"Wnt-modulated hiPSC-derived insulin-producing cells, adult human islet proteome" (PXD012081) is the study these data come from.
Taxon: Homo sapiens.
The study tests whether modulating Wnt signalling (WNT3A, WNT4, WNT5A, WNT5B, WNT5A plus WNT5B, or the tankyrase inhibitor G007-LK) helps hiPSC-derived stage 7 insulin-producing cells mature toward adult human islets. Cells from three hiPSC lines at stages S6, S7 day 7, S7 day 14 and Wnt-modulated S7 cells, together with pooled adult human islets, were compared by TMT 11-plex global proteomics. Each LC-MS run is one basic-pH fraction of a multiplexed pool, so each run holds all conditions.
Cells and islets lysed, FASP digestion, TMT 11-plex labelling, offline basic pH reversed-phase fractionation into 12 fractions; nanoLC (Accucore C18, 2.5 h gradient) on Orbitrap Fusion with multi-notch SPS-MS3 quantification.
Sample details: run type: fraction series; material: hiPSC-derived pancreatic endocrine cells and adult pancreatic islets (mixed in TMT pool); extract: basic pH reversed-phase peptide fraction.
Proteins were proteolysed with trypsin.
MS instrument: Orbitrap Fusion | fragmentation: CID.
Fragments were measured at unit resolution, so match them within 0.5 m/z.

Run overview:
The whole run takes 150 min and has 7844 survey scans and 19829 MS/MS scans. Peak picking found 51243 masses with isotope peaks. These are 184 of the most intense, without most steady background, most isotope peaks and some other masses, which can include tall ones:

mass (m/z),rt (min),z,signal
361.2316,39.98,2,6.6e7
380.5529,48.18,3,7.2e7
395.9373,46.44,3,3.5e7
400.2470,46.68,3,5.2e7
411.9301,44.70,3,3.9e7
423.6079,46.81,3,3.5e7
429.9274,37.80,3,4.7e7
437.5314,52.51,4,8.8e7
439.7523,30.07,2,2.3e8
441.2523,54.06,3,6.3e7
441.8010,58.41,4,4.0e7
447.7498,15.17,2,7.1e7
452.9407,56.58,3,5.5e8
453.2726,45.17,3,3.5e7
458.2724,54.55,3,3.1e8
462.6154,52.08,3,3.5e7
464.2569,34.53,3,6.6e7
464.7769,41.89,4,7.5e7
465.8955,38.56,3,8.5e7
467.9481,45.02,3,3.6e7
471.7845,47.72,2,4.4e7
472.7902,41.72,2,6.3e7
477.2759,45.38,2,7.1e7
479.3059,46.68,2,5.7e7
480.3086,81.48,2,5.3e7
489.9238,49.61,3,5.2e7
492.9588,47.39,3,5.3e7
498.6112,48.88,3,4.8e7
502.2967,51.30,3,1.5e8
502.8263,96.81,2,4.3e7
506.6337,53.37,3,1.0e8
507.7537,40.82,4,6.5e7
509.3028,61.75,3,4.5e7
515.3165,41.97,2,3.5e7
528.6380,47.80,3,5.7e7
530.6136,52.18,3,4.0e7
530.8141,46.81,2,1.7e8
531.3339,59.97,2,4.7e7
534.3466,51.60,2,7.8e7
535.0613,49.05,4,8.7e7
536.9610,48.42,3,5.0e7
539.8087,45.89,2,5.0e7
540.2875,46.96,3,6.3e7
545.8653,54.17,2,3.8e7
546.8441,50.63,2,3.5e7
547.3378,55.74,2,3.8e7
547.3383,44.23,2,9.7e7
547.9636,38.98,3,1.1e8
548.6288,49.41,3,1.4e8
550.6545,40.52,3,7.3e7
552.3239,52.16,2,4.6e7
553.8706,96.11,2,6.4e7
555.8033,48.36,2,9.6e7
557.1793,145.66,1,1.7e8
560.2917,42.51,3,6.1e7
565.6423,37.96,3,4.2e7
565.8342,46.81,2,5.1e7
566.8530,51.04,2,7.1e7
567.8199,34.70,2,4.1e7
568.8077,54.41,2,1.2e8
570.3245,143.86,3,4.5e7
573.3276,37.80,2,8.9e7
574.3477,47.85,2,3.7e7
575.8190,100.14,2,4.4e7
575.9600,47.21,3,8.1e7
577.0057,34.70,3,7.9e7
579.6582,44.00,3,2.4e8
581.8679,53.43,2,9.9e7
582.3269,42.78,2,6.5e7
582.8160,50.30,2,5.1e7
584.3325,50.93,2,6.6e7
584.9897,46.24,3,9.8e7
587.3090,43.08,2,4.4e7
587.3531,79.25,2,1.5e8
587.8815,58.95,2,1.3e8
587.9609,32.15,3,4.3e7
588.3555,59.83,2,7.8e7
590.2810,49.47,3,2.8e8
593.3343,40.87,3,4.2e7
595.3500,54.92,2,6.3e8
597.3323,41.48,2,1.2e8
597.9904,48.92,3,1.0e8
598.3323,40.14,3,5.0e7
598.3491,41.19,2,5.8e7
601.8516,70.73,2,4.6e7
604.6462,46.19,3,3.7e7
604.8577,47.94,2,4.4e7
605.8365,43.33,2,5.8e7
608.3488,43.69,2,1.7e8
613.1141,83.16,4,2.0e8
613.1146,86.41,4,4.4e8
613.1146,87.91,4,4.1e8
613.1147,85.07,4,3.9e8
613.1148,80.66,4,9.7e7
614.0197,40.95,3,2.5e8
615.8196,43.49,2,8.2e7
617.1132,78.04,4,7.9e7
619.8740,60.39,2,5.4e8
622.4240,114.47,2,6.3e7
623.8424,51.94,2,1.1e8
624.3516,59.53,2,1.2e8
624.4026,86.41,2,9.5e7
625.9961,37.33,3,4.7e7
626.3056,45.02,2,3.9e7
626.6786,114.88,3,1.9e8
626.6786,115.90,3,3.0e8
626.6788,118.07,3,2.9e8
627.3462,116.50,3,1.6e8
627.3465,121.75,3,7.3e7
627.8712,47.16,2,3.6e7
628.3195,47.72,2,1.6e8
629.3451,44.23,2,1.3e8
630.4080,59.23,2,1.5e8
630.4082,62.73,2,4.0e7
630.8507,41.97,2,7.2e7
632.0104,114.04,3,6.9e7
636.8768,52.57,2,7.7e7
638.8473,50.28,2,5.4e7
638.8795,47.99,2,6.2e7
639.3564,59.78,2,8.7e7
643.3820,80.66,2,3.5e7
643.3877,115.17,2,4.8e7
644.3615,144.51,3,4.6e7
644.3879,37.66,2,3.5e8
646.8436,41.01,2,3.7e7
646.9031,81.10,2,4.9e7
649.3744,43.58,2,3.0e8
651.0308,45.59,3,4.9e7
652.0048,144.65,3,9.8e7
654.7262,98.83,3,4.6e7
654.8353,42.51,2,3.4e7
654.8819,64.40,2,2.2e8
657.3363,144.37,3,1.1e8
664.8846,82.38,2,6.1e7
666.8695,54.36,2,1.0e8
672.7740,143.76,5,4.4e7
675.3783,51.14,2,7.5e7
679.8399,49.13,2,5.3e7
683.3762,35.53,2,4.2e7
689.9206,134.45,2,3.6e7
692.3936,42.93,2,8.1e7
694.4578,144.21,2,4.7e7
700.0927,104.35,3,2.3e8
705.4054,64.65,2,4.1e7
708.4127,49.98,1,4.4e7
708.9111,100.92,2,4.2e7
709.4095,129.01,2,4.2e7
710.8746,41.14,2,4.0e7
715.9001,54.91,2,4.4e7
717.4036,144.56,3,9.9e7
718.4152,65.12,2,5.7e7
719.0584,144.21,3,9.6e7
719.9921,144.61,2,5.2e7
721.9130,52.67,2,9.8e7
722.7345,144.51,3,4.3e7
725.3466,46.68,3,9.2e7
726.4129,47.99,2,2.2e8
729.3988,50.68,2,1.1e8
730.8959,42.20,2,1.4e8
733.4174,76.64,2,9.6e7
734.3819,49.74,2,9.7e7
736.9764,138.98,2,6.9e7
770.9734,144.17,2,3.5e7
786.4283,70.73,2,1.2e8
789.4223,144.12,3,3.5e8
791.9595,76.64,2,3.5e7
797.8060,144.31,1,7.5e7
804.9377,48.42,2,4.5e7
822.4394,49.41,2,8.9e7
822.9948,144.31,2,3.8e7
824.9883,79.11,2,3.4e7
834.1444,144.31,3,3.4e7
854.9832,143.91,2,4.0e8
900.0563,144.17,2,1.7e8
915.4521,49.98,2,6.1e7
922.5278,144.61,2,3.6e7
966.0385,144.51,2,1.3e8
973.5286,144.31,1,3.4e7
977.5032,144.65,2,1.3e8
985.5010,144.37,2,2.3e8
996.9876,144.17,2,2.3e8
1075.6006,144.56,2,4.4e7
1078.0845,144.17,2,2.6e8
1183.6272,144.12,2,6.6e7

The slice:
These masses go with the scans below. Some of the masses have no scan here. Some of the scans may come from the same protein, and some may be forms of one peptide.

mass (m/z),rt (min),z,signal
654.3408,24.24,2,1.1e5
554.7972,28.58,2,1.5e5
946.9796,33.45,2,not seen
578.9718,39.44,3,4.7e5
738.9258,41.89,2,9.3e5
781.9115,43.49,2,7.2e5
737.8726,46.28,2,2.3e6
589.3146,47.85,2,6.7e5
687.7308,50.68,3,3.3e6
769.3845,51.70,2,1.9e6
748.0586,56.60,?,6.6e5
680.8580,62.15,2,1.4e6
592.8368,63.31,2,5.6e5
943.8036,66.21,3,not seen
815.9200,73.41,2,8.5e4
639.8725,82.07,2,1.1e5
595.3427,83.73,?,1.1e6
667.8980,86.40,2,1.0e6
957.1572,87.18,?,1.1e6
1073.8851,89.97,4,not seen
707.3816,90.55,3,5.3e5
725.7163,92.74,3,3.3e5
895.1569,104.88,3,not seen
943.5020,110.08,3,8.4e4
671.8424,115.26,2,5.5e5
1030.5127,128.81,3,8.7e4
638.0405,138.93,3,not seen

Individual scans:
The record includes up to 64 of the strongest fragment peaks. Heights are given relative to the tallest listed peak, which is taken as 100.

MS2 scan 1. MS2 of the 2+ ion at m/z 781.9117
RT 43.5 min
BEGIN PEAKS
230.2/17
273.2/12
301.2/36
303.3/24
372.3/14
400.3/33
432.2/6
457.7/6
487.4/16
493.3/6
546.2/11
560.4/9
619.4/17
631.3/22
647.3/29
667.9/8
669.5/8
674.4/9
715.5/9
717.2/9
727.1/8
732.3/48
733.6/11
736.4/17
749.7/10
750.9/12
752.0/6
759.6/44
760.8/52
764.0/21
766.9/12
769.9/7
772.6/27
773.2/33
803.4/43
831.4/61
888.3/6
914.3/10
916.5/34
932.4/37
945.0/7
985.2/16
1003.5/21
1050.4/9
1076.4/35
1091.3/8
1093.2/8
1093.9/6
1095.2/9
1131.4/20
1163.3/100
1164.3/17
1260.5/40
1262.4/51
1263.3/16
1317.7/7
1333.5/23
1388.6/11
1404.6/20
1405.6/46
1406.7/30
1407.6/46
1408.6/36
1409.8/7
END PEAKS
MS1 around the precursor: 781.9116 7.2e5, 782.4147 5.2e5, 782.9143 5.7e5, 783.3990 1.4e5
Annotation: 303.3 y3 +GAR | 432.2 y4 +E | 560.4 y5 +Q | 631.3 y6 +A | 732.3 y7 +T | 803.4 y8 +A | 916.5 y9 +L | 1076.4 y10 +C[+57.0215] | 301.2 b1 +[+229.1629]-A | 400.3 b2 +V | 487.4 b3 +S | 647.3 b4 +C[+57.0215] | 831.4 b6 +LA | 932.4 b7 +T | 1003.5 b8 +A | 1260.5 b10 +QE | 1317.7 b11 +G | 1388.6 b12 +A | 273.2 a1 | 372.3 a2 | 773.2 parent-18(2+)
Putative IDs:
#1 [+229.1629]-AVSC[+57.0215]LATAQEGAR (99%)

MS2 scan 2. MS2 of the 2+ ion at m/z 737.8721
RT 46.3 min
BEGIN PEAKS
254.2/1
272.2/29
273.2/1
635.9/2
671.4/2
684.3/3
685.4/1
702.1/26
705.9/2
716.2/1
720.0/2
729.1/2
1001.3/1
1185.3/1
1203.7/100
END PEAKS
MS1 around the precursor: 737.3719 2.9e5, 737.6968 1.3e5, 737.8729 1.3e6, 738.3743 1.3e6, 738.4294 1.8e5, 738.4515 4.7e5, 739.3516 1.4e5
Annotation: 272.2 y2 +PR | 1203.7 b9 | 254.2 y2-18 | 729.1 parent-18(2+)
Putative IDs:
#1 [+229.1629]-YSGSTYLSDPR (60%)
#2 something unlisted (40%)

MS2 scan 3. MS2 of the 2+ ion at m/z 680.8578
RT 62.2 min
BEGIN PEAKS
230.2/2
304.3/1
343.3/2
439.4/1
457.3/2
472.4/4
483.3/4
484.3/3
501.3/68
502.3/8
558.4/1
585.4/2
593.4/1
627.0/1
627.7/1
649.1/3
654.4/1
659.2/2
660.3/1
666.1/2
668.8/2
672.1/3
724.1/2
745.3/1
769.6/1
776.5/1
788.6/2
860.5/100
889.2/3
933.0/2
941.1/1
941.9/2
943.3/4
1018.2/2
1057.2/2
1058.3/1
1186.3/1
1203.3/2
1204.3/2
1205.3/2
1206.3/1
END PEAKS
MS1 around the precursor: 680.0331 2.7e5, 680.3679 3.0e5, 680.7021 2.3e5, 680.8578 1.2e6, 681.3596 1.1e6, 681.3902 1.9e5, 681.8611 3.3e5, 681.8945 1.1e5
Annotation: 501.3 y4 | 472.4 b2 +[+229.1629]-LE | 585.4 b3 +L | 860.5 b5 +C[+57.0215]D | 483.3 y4-18 | 672.1 parent-18(2+) | 502.3 y4 isotope
Putative IDs:
#1 [+229.1629]-LELC[+57.0215]DPTQR (99%)

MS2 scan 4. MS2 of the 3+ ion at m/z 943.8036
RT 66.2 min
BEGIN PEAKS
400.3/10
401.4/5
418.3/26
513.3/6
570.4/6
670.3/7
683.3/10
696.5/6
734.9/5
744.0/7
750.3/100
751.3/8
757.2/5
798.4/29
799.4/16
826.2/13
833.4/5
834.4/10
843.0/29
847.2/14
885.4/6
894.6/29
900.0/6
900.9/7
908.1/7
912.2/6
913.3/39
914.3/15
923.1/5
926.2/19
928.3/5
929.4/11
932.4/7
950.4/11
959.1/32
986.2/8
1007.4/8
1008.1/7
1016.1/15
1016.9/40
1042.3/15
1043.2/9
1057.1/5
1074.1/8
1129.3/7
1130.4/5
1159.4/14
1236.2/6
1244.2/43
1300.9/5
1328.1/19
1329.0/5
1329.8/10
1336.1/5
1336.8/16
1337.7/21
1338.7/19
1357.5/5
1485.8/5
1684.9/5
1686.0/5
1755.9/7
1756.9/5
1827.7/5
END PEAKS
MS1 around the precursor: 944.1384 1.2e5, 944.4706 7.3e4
Annotation: 418.3 y3 +SRR | 894.6 y17(2+) | 959.1 y18(2+) +E | 1016.9 y19(2+) +D | 1074.1 y20(2+) +D | 1159.4 y22(2+) +GL | 1244.2 y24(2+) +GL | 513.3 b3 +[+229.1629]-LGL | 570.4 b4 +G | 683.3 b5 +L | 798.4 b6 +D | 913.3 b7 +D | 1042.3 b8 +E | 1129.3 b9 +S | 1357.5 b11 +NN | 1485.8 b12 +Q | 1684.9 b14 +QA | 843.0 b14(2+) | 1755.9 b15 +A | 1328.1 b24(2+) | 670.3 y6-17 | 757.2 y7-17 | 1007.4 y19-18(2+) | 950.4 y18-17(2+) or y18-18(2+) | 799.4 b6 isotope | 914.3 b7 isotope | 1043.2 b8 isotope | 1686.0 b14 isotope | 1756.9 b15 isotope
Putative IDs:
#1 [+229.1629]-LGLGLDDESNNQQAAATQSPGDSRR (99%)

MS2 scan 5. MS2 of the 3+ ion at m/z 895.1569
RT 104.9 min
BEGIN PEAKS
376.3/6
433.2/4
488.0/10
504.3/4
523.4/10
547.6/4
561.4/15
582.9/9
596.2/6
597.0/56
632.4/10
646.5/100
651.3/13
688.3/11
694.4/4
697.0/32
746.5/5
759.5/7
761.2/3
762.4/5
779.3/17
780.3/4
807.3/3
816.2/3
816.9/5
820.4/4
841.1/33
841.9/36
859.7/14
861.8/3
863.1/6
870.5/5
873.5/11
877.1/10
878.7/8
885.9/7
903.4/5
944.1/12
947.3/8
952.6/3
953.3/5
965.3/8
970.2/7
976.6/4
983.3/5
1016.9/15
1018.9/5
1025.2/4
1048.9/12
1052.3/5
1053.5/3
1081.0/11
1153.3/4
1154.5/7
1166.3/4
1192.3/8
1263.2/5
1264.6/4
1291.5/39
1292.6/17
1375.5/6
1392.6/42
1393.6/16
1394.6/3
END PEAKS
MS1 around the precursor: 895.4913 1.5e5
Annotation: 376.3 y1 +K[+229.1629] | 523.4 y2 +F | 651.3 y3 +Q | 779.3 y4 +Q | 878.7 y5 +V | 965.3 y6 +S | 1052.3 y7 +S | 1392.6 y10 +PEN | 697.0 y10(2+) | 746.5 y11(2+) +V | 488.0 b4(2+) | 561.4 b5(2+) +F | 1192.3 b6 +A | 597.0 b6(2+) | 1291.5 b7 +V | 646.5 b7(2+) | 759.5 b9(2+) +PE | 859.7 b11(2+) +NS | 903.4 b12(2+) +S | 1016.9 b14(2+) +VQ | 1081.0 b15(2+) +Q | 761.2 y4-18 | 762.4 y4-17 | 944.1 b13-18(2+) | 688.3 a2 or y10-17(2+) | 780.3 y4 isotope | 1053.5 y7 isotope | 1292.6 b7 isotope | 1393.6 y10 isotope
Putative IDs:
#1 [+229.1629]-EK[+229.1629]EEFAVPENSSVQQFK[+229.1629] (99%)

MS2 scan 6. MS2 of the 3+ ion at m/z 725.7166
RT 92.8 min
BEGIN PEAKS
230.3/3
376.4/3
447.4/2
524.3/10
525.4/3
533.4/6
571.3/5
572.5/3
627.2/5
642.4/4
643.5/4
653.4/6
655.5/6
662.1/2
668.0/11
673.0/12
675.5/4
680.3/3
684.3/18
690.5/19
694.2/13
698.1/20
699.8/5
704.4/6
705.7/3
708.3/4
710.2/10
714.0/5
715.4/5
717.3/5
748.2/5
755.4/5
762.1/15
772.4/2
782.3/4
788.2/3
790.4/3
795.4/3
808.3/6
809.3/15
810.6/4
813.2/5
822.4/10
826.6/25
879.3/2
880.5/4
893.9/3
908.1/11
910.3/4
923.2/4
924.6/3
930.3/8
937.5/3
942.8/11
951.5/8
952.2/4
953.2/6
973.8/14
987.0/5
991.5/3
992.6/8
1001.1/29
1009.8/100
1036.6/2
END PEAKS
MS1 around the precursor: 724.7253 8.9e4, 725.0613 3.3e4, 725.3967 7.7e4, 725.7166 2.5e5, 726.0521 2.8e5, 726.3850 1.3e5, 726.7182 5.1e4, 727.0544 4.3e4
Annotation: 524.3 y4 | 653.4 y5 +E | 782.3 y6 +E | 684.3 y9(2+) +NIK[+229.1629] | 822.4 y11(2+) +FE | 533.4 b3 +[+229.1629]-SSE | 680.3 b4 +F | 809.3 b5 +E | 1036.6 b7 +NI | 762.1 b9(2+) +K[+229.1629]E | 826.6 b10(2+) +E | 908.1 b11(2+) +Y | 951.5 b12(2+) +S | 1001.1 b13(2+) +V | 942.8 b12-18(2+) | 525.4 y4 isotope
Putative IDs:
#1 [+229.1629]-SSEFENIK[+229.1629]EEYSVR (99%)

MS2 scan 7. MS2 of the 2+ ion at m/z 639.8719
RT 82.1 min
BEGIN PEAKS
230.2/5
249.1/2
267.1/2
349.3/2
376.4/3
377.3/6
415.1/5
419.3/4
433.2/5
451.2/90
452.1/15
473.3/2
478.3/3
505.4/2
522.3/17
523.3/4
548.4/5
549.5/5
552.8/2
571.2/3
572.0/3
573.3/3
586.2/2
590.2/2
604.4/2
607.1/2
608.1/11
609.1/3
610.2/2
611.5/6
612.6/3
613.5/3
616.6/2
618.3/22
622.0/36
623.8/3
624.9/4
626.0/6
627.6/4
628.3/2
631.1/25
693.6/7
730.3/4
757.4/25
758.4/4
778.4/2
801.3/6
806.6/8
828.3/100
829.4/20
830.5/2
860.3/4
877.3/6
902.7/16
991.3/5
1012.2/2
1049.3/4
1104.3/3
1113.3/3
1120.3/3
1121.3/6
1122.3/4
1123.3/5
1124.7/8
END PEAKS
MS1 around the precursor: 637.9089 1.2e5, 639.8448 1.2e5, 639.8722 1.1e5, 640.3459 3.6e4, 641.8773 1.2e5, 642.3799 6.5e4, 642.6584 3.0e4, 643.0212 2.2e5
Annotation: 473.3 y4 | 902.7 y9 | 377.3 b1 +[+229.1629]-F | 478.3 b2 +T | 549.5 b3 +A | 693.6 b5 +SG | 806.6 b6 +I | 618.3 b4-18 | 349.3 a1 | 631.1 parent-18(2+)
Putative IDs:
#1 [+229.1629]-FTASGIANLR (99%)

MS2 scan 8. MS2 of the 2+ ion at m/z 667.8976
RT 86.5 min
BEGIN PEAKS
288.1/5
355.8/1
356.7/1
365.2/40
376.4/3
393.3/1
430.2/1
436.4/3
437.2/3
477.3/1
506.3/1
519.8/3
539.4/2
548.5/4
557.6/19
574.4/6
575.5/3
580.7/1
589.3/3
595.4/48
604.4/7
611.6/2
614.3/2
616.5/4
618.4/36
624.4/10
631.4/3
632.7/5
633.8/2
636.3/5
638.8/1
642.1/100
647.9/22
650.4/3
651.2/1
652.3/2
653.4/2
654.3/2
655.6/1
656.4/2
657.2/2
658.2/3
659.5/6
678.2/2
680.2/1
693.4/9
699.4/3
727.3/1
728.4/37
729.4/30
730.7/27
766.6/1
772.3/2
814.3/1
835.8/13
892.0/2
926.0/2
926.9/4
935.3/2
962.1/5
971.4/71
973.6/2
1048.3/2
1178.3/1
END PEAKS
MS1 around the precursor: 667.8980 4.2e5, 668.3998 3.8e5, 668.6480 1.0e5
Annotation: none made
Putative IDs: no confident match

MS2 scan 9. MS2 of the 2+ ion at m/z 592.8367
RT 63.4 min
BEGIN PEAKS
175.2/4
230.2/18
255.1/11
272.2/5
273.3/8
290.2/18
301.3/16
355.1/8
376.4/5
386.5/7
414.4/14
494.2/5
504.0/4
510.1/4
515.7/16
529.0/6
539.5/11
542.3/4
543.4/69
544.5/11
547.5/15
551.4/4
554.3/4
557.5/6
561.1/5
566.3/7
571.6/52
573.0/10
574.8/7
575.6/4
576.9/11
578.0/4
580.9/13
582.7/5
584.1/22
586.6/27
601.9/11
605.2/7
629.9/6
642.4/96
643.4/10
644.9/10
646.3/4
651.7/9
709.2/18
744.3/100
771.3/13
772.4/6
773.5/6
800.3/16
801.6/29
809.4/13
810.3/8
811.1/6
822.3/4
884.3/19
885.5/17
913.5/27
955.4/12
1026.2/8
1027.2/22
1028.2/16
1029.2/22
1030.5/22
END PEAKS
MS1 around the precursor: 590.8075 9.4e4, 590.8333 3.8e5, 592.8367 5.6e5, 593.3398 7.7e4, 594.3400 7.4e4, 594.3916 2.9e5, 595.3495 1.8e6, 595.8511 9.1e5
Annotation: 175.2 y1 +R | 272.2 y2 +P | 642.4 y5 +PC[+57.0215]L | 771.3 y6 +E | 884.3 y7 +I | 301.3 b1 +[+229.1629]-A | 414.4 b2 +I | 543.4 b3 +E | 800.3 b5 +PC[+57.0215] | 913.5 b6 +L | 255.1 y2-17 | 885.5 a6 | 584.1 parent-18(2+) | 544.5 b3 isotope | 643.4 y5 isotope
Putative IDs:
#1 [+229.1629]-AIEPC[+57.0215]LPR (99%)

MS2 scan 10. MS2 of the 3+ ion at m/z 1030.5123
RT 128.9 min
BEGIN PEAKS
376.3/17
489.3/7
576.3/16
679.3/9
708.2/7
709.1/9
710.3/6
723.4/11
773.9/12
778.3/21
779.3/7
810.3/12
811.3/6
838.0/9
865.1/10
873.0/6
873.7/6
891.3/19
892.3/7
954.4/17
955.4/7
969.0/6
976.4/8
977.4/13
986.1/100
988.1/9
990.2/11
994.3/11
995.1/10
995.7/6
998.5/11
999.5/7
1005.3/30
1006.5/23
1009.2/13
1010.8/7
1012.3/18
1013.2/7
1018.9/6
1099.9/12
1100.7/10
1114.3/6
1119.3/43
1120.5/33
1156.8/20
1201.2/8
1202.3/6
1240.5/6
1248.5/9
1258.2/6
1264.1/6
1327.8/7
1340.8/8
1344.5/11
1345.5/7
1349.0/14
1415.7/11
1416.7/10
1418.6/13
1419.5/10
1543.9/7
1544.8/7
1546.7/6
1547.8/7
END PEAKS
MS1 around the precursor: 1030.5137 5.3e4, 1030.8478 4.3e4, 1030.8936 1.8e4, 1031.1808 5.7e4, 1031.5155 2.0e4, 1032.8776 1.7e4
Annotation: 376.3 y1 +K[+229.1629] | 489.3 y2 +I | 576.3 y3 +S | 723.4 y4 +F | 810.3 y5 +S | 954.4 y7 +GS | 1114.3 y8 +C[+57.0215] | 1201.2 y9 +S | 1418.6 y11 +GC[+57.0215] | 1546.7 y12 +Q | 773.9 y12(2+) | 838.0 y13(2+) +Q | 986.1 y16(2+) +PQA | 1099.9 y18(2+) +NN | 1156.8 y19(2+) +L | 679.3 b4 | 778.3 b5 +V | 891.3 b6 +L | 1005.3 b7 +N | 1119.3 b8 +N | 1415.7 b11 +PQA | 1543.9 b12 +Q | 865.1 b14(2+) +QG | 1248.5 b21-18(2+) | 1344.5 b10 or y10-17 | 779.3 b5 isotope | 811.3 y5 isotope | 892.3 b6 isotope | 955.4 y7 isotope | 1202.3 y9 isotope | 1416.7 b11 isotope | 1419.5 y11 isotope | 1544.8 b12 isotope | 1547.8 y12 isotope
Putative IDs:
#1 [+229.1629]-SSFQVLNNPQAQQGC[+57.0215]SC[+57.0215]GSSFSIK[+229.1629] (99%)

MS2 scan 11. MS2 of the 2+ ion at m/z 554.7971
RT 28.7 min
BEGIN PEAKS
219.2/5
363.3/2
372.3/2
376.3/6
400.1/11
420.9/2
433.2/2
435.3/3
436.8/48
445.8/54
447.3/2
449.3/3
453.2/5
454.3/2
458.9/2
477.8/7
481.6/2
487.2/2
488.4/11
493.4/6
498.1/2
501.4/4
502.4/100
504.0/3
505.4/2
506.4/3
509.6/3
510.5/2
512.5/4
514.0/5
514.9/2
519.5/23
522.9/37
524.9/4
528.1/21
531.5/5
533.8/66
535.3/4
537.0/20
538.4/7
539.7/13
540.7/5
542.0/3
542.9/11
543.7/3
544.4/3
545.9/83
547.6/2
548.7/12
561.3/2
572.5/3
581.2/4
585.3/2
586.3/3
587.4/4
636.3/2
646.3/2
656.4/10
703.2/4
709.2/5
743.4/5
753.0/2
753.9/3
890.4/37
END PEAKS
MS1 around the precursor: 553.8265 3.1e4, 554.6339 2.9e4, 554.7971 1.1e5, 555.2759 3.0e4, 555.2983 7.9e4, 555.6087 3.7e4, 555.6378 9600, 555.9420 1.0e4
Annotation: 219.2 y2 +LS | 453.2 y4 +SM[+15.9949] | 581.2 y5 +Q | 709.2 y6 +Q | 400.1 b2 +[+229.1629]-AV | 528.1 b3 +Q | 656.4 b4 +Q | 743.4 b5 +S | 890.4 b6 +M[+15.9949] | 372.3 a2 | 545.9 parent-18(2+) | 454.3 y4 isotope
Putative IDs:
#1 [+229.1629]-AVQQSM[+15.9949]LS (99%)

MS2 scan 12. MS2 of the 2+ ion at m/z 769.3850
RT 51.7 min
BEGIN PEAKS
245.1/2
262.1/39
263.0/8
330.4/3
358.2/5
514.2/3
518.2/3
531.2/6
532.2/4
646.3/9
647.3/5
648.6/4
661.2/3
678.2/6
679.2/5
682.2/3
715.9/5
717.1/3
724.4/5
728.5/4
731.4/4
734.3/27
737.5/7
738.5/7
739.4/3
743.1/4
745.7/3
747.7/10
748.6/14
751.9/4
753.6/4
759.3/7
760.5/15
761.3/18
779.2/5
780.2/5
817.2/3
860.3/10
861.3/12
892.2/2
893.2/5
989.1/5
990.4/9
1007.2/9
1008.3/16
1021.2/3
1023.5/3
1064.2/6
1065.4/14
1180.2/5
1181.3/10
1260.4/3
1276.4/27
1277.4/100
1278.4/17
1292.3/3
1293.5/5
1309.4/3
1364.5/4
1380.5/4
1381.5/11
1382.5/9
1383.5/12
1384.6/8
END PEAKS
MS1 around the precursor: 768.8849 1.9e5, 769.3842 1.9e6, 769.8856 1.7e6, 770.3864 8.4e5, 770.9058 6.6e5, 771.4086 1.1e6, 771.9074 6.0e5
Annotation: 262.1 y2 +SR | 531.2 y5 +GPD | 678.2 y6 +F | 779.2 y7 +T | 892.2 y8 +L | 358.2 b1 +[+229.1629]-Q | 518.2 b2 +C[+57.0215] | 646.3 b3 +Q | 759.3 b4 +L | 860.3 b5 +T | 1007.2 b6 +F | 1276.4 b9 +GPD | 245.1 y2-17 | 661.2 y6-17 | 990.4 b6-17 | 731.4 a4 | 760.5 parent-18(2+)
Putative IDs:
#1 [+229.1629]-QC[+57.0215]QLTFGPDSR (99%)

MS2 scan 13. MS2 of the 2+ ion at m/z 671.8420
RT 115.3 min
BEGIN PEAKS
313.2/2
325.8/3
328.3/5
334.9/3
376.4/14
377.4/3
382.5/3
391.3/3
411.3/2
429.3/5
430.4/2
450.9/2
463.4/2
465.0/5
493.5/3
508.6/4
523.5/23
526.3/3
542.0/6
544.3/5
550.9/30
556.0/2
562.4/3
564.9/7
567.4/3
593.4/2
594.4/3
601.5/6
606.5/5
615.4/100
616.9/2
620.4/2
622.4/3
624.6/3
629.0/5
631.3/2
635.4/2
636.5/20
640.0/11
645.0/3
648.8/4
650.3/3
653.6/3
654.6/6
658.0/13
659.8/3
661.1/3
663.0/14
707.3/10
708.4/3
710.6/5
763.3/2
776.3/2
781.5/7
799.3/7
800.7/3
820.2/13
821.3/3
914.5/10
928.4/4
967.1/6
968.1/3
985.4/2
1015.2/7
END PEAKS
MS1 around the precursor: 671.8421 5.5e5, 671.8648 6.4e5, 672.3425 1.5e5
Annotation: 376.4 y1 +K[+229.1629] | 523.5 y2 +M[+15.9949] | 799.3 y4 +M[+15.9949]E | 985.4 y6 +EG | 544.3 b3 +[+229.1629]-QEG | 820.2 b5 +M[+15.9949]E | 526.3 b3-18 | 663.0 parent-18(2+) | 377.4 y1 isotope | 821.3 b5 isotope
Putative IDs:
#1 [+229.1629]-QEGM[+15.9949]EM[+15.9949]K[+229.1629] (55%)
#2 something unlisted (45%)

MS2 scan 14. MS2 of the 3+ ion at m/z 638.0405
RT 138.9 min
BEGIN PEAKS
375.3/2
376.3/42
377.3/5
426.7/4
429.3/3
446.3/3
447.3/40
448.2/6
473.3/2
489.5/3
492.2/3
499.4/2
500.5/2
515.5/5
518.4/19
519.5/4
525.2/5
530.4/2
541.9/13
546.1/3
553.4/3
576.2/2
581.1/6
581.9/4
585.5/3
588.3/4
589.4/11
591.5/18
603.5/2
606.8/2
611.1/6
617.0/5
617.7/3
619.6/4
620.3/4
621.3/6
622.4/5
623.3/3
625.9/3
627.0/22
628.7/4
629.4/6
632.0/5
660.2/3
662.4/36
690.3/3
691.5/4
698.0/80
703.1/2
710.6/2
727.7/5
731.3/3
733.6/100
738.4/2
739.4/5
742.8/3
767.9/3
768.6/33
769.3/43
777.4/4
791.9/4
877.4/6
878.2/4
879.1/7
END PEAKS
Annotation: 376.3 y1 +K[+229.1629] | 447.3 y2 +A | 518.4 y3 +A | 589.4 y4 +A | 541.9 b7(2+) | 591.5 b8(2+) +V | 627.0 b9(2+) +A | 662.4 b10(2+) +A | 698.0 b11(2+) +A | 733.6 b12(2+) +A | 769.3 b13(2+) +A | 377.3 y1 isotope | 448.2 y2 isotope | 519.5 y3 isotope
Putative IDs:
#1 [+229.1629]-WVEPQNVVAAAAAK[+229.1629] (99%)

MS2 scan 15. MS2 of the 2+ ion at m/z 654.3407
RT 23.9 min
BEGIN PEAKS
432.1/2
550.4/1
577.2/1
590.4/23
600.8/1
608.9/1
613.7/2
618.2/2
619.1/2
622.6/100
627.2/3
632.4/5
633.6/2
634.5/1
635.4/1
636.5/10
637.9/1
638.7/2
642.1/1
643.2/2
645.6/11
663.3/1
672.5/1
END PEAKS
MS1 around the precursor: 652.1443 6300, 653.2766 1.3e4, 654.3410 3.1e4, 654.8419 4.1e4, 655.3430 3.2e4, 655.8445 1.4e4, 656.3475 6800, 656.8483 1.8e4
Annotation: 645.6 parent-18(2+)
Putative IDs:
#1 [+229.1629]-SYTM[+15.9949]M[+15.9949]GK[+229.1629] (60%)
#2 something unlisted (40%)

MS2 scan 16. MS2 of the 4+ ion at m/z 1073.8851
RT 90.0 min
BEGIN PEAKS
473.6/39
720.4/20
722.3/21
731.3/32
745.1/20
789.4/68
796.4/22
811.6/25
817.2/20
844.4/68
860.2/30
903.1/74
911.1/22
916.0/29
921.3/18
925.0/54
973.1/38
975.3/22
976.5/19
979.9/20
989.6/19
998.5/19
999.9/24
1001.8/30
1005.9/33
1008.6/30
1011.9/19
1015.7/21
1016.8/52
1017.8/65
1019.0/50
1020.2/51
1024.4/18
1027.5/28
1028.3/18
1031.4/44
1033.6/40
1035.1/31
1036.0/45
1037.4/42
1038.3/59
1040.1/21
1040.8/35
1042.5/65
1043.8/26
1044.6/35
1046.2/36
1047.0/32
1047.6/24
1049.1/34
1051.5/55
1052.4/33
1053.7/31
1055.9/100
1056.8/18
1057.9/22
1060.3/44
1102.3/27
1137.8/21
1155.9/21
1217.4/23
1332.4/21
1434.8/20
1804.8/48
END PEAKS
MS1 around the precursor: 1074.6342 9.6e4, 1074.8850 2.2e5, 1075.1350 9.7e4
Annotation: none made
Putative IDs: unassigned

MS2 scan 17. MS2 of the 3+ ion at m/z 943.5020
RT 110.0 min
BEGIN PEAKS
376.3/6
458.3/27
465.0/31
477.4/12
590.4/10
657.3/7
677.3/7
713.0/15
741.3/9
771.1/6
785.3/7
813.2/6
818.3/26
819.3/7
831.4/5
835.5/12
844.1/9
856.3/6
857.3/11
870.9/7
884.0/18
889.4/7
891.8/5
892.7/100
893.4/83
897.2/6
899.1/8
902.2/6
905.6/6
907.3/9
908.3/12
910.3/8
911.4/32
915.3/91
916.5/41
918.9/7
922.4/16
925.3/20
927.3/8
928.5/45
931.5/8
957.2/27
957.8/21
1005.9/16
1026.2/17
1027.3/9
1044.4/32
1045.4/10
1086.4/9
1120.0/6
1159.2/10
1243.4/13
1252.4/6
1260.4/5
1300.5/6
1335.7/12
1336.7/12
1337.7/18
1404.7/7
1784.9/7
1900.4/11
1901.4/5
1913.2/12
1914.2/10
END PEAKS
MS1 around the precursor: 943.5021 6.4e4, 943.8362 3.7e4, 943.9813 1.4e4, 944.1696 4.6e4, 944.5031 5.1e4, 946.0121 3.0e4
Annotation: 376.3 y1 +K[+229.1629] | 477.4 y2 +T | 590.4 y3 +L | 818.3 y5 +PM | 915.3 y6 +P | 458.3 y6(2+) | 1044.4 y7 +E | 1159.2 y8 +D | 1260.4 y9 +T | 1404.7 y11 +GS | 902.2 y16(2+) | 1086.4 y19(2+) +RDP | 657.3 b4 | 813.2 b5 +R | 928.5 b6 +D | 465.0 b6(2+) | 1252.4 b10 | 677.3 b11(2+) +T | 713.0 b12(2+) +A | 741.3 b13(2+) +G | 835.5 b15(2+) +ST | 1784.9 b16 +D | 892.7 b16(2+) | 957.2 b17(2+) +E | 1005.9 b18(2+) +P | 1120.0 b20(2+) +PM | 897.2 y6-18 | 910.3 b6-18 | 911.4 b6-17 | 1335.7 b11-18 | 884.0 b16-18(2+) | 1243.4 y22(2+) or y9-17 | 819.3 y5 isotope | 1045.4 y7 isotope | 1336.7 b11-18 isotope
Putative IDs:
#1 [+229.1629]-LGQERDPGGITAGSTDEPPMLTK[+229.1629] (99%)

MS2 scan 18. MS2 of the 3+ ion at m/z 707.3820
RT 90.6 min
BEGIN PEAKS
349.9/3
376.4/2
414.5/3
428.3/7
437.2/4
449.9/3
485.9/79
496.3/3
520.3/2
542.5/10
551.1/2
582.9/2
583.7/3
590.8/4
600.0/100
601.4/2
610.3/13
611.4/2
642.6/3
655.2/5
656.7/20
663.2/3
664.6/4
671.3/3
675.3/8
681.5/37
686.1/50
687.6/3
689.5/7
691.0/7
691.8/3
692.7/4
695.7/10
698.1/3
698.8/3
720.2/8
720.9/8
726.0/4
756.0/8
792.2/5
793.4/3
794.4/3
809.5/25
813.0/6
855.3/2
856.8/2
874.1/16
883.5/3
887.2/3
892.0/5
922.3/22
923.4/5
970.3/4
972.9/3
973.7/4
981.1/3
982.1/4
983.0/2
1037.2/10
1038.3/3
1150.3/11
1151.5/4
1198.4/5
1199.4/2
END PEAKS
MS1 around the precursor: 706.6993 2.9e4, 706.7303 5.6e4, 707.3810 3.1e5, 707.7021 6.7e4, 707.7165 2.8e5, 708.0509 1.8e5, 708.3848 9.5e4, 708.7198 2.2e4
Annotation: 681.5 y6 | 922.3 y8 +IQ | 1037.2 y9 +D | 1150.3 y10 +I | 855.3 b6 | 970.3 b7 +D | 485.9 b7(2+) | 542.5 b8(2+) +I | 1198.4 b9 +D | 600.0 b9(2+) | 656.7 b10(2+) +I | 720.2 b11(2+) +Q | 756.0 b12(2+) +A | 892.0 b15(2+) +NSA | 663.2 y6-18 | 610.3 y5 or b4-17 | 923.4 y8 isotope | 1038.3 y9 isotope | 1199.4 b9 isotope
Putative IDs:
#1 [+229.1629]-RIAGVEDIDIQANSAYR (99%)

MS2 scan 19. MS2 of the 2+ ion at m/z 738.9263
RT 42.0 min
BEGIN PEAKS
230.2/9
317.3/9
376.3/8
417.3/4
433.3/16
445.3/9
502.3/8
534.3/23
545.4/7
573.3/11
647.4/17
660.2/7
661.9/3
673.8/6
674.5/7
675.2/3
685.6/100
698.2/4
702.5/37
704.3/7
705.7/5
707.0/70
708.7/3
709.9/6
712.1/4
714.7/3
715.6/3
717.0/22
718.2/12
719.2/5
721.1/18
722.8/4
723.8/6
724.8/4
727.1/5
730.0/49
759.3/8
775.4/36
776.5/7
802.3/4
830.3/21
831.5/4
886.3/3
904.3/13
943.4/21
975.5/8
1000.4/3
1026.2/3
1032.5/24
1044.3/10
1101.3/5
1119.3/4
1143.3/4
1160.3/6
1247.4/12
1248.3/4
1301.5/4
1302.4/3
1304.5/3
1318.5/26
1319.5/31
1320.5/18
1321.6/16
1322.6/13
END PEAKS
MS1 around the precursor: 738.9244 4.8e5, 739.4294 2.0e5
Annotation: 376.3 y1 +K[+229.1629] | 433.3 y2 +G | 534.3 y3 +T | 647.4 y4 +L | 775.4 y6 +GA | 904.3 y7 +E | 975.5 y8 +A | 1032.5 y9 +G | 317.3 b1 +[+229.1629]-S | 445.3 b2 +Q | 502.3 b3 +G | 573.3 b4 +A | 702.5 b5 +E | 759.3 b6 +G | 830.3 b7 +A | 943.4 b8 +L | 1044.3 b9 +T | 417.3 a2 | 545.4 a4 | 802.3 a7 | 730.0 parent-18(2+) | 776.5 y6 isotope | 831.5 b7 isotope
Putative IDs:
#1 [+229.1629]-SQGAEGALTGK[+229.1629] (99%)

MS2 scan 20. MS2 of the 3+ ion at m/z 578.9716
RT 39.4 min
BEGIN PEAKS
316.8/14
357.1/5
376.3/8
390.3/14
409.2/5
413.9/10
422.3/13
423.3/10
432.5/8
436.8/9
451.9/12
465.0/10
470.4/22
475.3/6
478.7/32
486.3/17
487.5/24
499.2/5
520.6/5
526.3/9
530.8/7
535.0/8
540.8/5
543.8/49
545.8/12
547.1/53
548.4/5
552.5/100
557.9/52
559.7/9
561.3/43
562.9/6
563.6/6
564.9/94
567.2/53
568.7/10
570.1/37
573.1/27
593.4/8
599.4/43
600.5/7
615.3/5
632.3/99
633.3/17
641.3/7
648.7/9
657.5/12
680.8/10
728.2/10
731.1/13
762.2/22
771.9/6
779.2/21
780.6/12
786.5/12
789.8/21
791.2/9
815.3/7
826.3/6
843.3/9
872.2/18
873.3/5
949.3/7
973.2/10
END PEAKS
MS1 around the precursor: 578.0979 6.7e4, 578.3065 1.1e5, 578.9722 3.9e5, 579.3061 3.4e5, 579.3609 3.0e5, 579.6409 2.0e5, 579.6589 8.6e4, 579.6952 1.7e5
Annotation: 526.3 y4 | 641.3 y5 +D | 728.2 y6 +S | 815.3 y7 +S | 872.2 y8 +G | 436.8 y8(2+) | 973.2 y9 +T | 487.5 y9(2+) | 568.7 y10(2+) +Y | 486.3 b3 +[+229.1629]-NAA | 599.4 b4 +L | 762.2 b5 +Y | 451.9 b7-18(2+) | 771.9 b13-18(2+) | 573.1 parent-18(3+) | 600.5 b4 isotope | 873.3 y8 isotope
Putative IDs:
#1 [+229.1629]-NAALYTGSSDHTIR (99%)

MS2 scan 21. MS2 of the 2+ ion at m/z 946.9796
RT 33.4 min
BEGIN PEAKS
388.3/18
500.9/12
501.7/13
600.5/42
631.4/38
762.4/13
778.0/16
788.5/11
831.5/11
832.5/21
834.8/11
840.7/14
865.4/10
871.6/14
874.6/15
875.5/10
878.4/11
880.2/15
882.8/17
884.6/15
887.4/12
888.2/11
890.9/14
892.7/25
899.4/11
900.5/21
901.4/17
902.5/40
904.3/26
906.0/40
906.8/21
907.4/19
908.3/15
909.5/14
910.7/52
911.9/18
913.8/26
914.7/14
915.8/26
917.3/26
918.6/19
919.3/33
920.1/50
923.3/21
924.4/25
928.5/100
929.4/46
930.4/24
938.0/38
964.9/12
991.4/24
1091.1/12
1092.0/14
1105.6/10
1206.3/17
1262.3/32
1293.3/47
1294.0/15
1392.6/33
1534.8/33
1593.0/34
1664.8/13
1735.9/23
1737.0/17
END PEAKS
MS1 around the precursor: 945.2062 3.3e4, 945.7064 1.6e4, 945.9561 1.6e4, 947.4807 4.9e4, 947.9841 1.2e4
Annotation: 631.4 y6 | 904.3 y9 +SGE | 991.4 y10 +S | 1206.3 y12 +NT | 1293.3 y13 +S | 1392.6 y14 +V | 1593.0 y16 +SL | 388.3 b2 +[+229.1629]-AS | 600.5 b4 +LV | 902.5 b7 +SNT | 1534.8 b14 | 887.4 y9-17 | 884.6 b7-18 | 874.6 a7 | 1105.6 a10 | 938.0 parent-18(2+)
Putative IDs:
#1 [+229.1629]-ASLVSNTSSGEGSQPSR (99%)

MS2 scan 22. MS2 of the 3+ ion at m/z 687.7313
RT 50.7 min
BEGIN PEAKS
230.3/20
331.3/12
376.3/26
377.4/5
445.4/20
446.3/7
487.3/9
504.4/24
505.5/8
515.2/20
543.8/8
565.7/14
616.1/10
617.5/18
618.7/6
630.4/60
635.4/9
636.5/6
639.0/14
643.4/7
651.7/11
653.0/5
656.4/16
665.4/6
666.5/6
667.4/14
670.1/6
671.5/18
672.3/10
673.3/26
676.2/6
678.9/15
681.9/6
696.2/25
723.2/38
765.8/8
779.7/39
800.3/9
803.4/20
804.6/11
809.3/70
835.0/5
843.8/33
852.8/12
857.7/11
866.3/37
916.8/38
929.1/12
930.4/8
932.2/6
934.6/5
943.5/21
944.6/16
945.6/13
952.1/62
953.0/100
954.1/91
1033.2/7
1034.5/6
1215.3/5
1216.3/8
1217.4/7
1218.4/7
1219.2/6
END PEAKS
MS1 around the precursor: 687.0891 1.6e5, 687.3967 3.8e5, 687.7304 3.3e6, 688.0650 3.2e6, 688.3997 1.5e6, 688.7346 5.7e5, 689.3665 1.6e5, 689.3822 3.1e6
Annotation: 376.3 y1 +K[+229.1629] | 504.4 y2 +Q | 617.5 y3 +L | 803.4 y5 +DA | 696.2 y8(2+) +K[+229.1629]TE | 809.3 y10(2+) +PE | 866.3 y11(2+) +N | 331.3 b1 +[+229.1629]-T | 445.4 b2 +N | 515.2 b5(2+) +PEK[+229.1629] | 565.7 b6(2+) +T | 723.2 b9(2+) +EDA | 779.7 b10(2+) +L | 843.8 b11(2+) +Q | 487.3 y2-17 | 643.4 a4 | 671.5 b4 or y4-17 | 681.9 parent-18(3+) | 377.4 y1 isotope | 446.3 b2 isotope | 505.5 y2 isotope | 804.6 y5 isotope
Putative IDs:
#1 [+229.1629]-TNPEK[+229.1629]TEDALQK[+229.1629] (99%)

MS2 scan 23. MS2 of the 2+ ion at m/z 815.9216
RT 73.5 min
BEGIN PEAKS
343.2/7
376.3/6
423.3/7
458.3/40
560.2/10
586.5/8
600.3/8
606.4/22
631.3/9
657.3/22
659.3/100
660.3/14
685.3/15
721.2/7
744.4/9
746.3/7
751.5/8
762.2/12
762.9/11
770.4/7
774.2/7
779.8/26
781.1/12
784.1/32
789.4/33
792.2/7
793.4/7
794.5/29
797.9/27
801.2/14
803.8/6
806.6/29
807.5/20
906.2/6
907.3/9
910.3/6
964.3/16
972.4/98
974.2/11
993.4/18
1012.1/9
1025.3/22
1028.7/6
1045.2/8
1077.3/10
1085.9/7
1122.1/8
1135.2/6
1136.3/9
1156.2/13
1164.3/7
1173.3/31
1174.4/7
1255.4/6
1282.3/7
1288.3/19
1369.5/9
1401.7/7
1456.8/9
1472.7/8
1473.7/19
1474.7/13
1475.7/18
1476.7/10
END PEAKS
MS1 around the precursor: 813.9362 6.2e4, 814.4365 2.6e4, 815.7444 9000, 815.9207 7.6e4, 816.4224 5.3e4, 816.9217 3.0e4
Annotation: 659.3 y5 | 774.2 y6 +D | 974.2 y8 +SL | 1045.2 y9 +A | 1173.3 y10 +Q | 1288.3 y11 +D | 343.2 b1 +[+229.1629]-I | 458.3 b2 +D | 586.5 b3 +Q | 657.3 b4 +A | 744.4 b5 +S | 972.4 b7 +LD | 1456.8 b11 | 660.3 y5 isotope | 1174.4 y10 isotope
Putative IDs:
#1 [+229.1629]-IDQASLDYSYAR (99%)

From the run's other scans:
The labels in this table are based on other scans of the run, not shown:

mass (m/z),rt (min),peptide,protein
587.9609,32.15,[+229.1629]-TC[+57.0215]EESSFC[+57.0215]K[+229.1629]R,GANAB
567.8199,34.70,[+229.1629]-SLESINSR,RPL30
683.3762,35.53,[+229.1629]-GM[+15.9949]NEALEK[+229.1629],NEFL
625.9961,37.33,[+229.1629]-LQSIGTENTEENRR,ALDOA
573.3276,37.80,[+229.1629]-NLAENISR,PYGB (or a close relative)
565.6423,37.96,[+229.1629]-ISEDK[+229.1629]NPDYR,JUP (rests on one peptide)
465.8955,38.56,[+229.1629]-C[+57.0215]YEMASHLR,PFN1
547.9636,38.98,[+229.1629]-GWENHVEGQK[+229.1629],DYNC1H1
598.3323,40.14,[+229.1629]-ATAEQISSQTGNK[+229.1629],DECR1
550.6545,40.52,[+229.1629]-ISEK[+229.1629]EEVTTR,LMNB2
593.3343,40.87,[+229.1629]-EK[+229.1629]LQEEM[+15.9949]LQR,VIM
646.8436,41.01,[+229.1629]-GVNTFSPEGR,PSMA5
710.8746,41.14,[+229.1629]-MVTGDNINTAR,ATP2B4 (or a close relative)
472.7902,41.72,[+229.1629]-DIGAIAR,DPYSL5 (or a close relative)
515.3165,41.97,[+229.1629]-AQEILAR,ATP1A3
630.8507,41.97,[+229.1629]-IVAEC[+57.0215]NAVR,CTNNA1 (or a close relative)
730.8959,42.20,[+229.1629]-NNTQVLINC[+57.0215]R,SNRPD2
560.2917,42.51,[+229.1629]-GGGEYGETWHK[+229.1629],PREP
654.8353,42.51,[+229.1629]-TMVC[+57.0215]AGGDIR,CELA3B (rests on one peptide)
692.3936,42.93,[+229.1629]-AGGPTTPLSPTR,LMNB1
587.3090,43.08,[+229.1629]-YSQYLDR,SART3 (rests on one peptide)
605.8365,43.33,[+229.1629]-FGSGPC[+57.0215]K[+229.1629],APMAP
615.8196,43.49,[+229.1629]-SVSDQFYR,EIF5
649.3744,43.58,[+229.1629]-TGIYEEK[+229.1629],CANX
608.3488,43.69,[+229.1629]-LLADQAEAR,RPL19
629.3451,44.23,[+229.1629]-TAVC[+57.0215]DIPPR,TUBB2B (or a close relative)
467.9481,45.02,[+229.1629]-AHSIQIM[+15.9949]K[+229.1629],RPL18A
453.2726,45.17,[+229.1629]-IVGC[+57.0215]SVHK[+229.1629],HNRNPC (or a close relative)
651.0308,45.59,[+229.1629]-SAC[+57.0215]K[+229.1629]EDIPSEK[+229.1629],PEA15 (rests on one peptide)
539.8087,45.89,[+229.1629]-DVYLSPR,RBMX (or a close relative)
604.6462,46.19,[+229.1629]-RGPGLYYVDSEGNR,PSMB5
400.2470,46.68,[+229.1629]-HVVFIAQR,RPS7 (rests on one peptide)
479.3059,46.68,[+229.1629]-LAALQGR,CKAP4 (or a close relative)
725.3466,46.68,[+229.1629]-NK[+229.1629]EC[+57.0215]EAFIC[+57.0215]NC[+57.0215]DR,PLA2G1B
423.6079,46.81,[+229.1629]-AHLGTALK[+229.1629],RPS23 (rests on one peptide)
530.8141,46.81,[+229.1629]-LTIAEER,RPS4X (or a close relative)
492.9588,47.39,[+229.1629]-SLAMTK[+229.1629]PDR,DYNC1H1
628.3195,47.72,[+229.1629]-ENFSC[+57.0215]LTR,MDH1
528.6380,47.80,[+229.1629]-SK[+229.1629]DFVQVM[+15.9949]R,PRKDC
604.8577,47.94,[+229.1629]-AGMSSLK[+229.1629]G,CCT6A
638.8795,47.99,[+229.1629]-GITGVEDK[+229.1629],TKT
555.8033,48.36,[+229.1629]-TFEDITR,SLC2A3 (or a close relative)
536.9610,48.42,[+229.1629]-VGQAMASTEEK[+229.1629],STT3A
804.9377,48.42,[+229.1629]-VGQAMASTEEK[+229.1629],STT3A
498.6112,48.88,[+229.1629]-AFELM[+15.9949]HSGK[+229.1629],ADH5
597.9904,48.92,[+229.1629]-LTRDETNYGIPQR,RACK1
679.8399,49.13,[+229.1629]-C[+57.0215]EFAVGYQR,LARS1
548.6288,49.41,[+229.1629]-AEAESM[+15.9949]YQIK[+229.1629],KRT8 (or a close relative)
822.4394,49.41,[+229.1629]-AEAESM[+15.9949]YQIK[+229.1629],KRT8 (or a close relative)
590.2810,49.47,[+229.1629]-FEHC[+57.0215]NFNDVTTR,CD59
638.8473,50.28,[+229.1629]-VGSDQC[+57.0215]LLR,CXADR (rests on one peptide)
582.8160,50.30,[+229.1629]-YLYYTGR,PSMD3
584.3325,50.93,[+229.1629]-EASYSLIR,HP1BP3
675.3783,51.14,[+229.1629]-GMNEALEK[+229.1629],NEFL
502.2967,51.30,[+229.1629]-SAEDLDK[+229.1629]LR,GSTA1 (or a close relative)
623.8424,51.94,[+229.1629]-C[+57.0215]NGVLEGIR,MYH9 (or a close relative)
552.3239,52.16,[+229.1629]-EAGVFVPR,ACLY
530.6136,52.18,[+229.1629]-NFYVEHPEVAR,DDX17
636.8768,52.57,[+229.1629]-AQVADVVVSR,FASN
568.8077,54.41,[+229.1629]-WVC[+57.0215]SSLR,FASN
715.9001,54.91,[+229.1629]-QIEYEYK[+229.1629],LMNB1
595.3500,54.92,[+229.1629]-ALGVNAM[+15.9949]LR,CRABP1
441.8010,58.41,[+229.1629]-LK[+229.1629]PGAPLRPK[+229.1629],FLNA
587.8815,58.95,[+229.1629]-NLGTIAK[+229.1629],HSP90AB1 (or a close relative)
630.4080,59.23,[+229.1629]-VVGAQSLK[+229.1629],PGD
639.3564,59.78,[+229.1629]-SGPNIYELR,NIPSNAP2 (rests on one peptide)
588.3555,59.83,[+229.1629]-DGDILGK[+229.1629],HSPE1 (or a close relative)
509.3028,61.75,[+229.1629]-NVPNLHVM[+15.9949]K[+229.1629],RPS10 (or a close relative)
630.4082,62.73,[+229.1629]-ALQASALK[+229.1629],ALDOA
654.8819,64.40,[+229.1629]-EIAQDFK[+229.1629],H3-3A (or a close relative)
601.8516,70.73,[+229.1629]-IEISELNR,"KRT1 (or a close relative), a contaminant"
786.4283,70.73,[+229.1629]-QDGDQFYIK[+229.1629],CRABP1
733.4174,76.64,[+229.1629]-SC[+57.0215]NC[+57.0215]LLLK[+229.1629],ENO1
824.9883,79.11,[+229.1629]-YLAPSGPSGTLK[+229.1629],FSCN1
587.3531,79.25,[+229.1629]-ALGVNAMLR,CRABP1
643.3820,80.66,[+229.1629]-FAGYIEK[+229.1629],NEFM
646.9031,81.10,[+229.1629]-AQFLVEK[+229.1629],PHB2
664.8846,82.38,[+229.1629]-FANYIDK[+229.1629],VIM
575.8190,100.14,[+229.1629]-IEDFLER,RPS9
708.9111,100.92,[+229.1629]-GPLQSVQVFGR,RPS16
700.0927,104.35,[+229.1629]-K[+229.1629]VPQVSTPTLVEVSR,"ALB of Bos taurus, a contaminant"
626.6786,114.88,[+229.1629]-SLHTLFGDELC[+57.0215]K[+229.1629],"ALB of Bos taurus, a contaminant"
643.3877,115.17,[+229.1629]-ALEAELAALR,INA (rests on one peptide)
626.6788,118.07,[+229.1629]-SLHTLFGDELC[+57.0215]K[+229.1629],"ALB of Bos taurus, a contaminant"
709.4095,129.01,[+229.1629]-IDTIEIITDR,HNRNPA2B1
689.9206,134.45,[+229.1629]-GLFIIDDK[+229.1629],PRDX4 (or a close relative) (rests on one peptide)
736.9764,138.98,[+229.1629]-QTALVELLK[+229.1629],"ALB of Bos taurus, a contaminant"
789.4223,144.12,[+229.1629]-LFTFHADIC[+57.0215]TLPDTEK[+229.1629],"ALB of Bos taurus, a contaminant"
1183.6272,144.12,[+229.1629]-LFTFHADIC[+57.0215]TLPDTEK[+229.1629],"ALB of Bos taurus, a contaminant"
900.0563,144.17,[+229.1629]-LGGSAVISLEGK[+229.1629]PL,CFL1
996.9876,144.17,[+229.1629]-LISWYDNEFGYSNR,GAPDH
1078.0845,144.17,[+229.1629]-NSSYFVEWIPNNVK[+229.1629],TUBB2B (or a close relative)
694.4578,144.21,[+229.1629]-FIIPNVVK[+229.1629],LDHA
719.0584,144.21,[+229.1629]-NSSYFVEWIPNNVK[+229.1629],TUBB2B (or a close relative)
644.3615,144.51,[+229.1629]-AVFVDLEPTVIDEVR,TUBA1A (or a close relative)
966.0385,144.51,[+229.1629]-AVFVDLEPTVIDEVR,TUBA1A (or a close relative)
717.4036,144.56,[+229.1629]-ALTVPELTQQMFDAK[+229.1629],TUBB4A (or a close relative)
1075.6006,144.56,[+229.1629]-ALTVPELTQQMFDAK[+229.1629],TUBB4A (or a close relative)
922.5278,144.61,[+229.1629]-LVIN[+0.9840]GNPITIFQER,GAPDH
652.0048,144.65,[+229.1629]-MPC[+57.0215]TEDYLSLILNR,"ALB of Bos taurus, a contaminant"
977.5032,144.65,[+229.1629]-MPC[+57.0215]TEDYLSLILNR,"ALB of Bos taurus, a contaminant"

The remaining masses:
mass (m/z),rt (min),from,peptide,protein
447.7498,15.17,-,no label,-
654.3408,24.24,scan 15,[+229.1629]-SYTM[+15.9949]M[+15.9949]GK[+229.1629] (uncertain),"KIF1A (or a close relative), if the peptide is right"
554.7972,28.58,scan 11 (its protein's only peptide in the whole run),[+229.1629]-AVQQSM[+15.9949]LS,TAX1BP3 (rests on one peptide)
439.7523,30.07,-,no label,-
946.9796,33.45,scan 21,[+229.1629]-ASLVSNTSSGEGSQPSR,UBQLN1
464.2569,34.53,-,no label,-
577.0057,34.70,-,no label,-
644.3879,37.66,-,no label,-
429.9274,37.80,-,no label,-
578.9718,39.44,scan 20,[+229.1629]-NAALYTGSSDHTIR,ZNF106
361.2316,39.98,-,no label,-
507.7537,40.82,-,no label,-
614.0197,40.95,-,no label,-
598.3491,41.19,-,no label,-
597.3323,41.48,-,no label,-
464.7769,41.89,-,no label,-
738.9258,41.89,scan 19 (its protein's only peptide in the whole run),[+229.1629]-SQGAEGALTGK[+229.1629],EXOG (rests on one peptide)
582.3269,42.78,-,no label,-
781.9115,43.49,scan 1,[+229.1629]-AVSC[+57.0215]LATAQEGAR,ZNF106
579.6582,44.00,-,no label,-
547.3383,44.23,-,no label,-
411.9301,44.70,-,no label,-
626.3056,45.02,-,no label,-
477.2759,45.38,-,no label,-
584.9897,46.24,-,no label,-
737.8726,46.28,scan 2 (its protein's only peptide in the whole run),[+229.1629]-YSGSTYLSDPR (uncertain),"PMS1, if the peptide is right (rests on one peptide)"
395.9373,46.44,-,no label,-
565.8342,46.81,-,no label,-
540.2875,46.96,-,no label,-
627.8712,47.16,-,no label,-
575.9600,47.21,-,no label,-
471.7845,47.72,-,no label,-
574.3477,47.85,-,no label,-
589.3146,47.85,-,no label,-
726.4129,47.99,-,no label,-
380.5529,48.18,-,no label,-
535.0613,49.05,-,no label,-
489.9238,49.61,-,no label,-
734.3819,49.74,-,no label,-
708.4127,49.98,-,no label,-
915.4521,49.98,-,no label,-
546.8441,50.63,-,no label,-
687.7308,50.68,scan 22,[+229.1629]-TNPEK[+229.1629]TEDALQK[+229.1629],CARMIL1
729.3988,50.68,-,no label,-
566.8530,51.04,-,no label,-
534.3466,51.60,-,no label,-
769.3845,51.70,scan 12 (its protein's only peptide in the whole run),[+229.1629]-QC[+57.0215]QLTFGPDSR,ADAMTS4 (rests on one peptide)
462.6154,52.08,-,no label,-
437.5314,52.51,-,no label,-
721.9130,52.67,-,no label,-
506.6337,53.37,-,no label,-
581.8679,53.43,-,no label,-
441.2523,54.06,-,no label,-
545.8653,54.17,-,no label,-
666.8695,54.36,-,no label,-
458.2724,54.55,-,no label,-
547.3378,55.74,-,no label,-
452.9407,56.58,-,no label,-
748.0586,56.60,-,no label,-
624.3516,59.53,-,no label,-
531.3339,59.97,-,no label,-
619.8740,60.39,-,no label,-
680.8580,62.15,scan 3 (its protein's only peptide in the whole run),[+229.1629]-LELC[+57.0215]DPTQR,SLC22A17 (rests on one peptide)
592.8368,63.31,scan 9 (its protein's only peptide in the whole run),[+229.1629]-AIEPC[+57.0215]LPR,GAS1 (rests on one peptide)
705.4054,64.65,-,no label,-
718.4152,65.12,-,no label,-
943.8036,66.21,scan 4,[+229.1629]-LGLGLDDESNNQQAAATQSPGDSRR,EP300
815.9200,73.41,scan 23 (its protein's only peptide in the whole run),[+229.1629]-IDQASLDYSYAR,GORAB (rests on one peptide)
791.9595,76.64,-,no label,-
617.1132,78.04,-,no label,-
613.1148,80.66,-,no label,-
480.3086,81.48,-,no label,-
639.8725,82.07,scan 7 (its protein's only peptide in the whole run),[+229.1629]-FTASGIANLR,KANSL1 (rests on one peptide)
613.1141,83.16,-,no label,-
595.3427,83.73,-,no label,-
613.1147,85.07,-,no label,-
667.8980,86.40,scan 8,no label,-
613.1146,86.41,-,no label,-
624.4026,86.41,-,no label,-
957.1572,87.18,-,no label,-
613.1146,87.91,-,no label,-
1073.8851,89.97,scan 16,no label,-
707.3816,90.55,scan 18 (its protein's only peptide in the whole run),[+229.1629]-RIAGVEDIDIQANSAYR,MGRN1 (rests on one peptide)
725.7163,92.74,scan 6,[+229.1629]-SSEFENIK[+229.1629]EEYSVR,PDIA5
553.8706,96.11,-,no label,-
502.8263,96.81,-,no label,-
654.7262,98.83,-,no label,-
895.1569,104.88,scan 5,[+229.1629]-EK[+229.1629]EEFAVPENSSVQQFK[+229.1629],UBQLN1 (or a close relative)
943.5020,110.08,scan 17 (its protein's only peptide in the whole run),[+229.1629]-LGQERDPGGITAGSTDEPPMLTK[+229.1629],BCL7C (rests on one peptide)
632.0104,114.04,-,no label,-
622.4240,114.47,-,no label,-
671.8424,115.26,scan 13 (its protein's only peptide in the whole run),[+229.1629]-QEGM[+15.9949]EM[+15.9949]K[+229.1629] (uncertain),"HMMR, if the peptide is right (rests on one peptide)"
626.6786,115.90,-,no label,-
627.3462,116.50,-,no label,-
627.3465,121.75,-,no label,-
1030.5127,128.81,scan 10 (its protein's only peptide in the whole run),[+229.1629]-SSFQVLNNPQAQQGC[+57.0215]SC[+57.0215]GSSFSIK[+229.1629],ISCA2 (rests on one peptide)
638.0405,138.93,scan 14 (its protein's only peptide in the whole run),[+229.1629]-WVEPQNVVAAAAAK[+229.1629],MAGED4 (rests on one peptide)
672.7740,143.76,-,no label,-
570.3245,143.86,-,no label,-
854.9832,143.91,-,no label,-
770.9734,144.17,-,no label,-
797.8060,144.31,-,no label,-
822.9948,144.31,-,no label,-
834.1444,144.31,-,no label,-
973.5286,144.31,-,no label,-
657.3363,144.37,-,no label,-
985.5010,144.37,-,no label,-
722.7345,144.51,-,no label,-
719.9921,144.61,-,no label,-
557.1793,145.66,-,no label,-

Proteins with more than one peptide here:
- Scans 1 and 20: 2 peptides of Zinc finger protein 106 (ZNF106, Q9H2Y7). These scans cover residues 1586-1599 and 1658-1670 of its 1883 residues.
- Scans 5 and 21: 2 peptides of Ubiquilin-1 (UBQLN1, Q9UMX0). These scans cover residues 46-62 and 297-313 of its 589 residues. 1 of the peptides could also come from a close relative.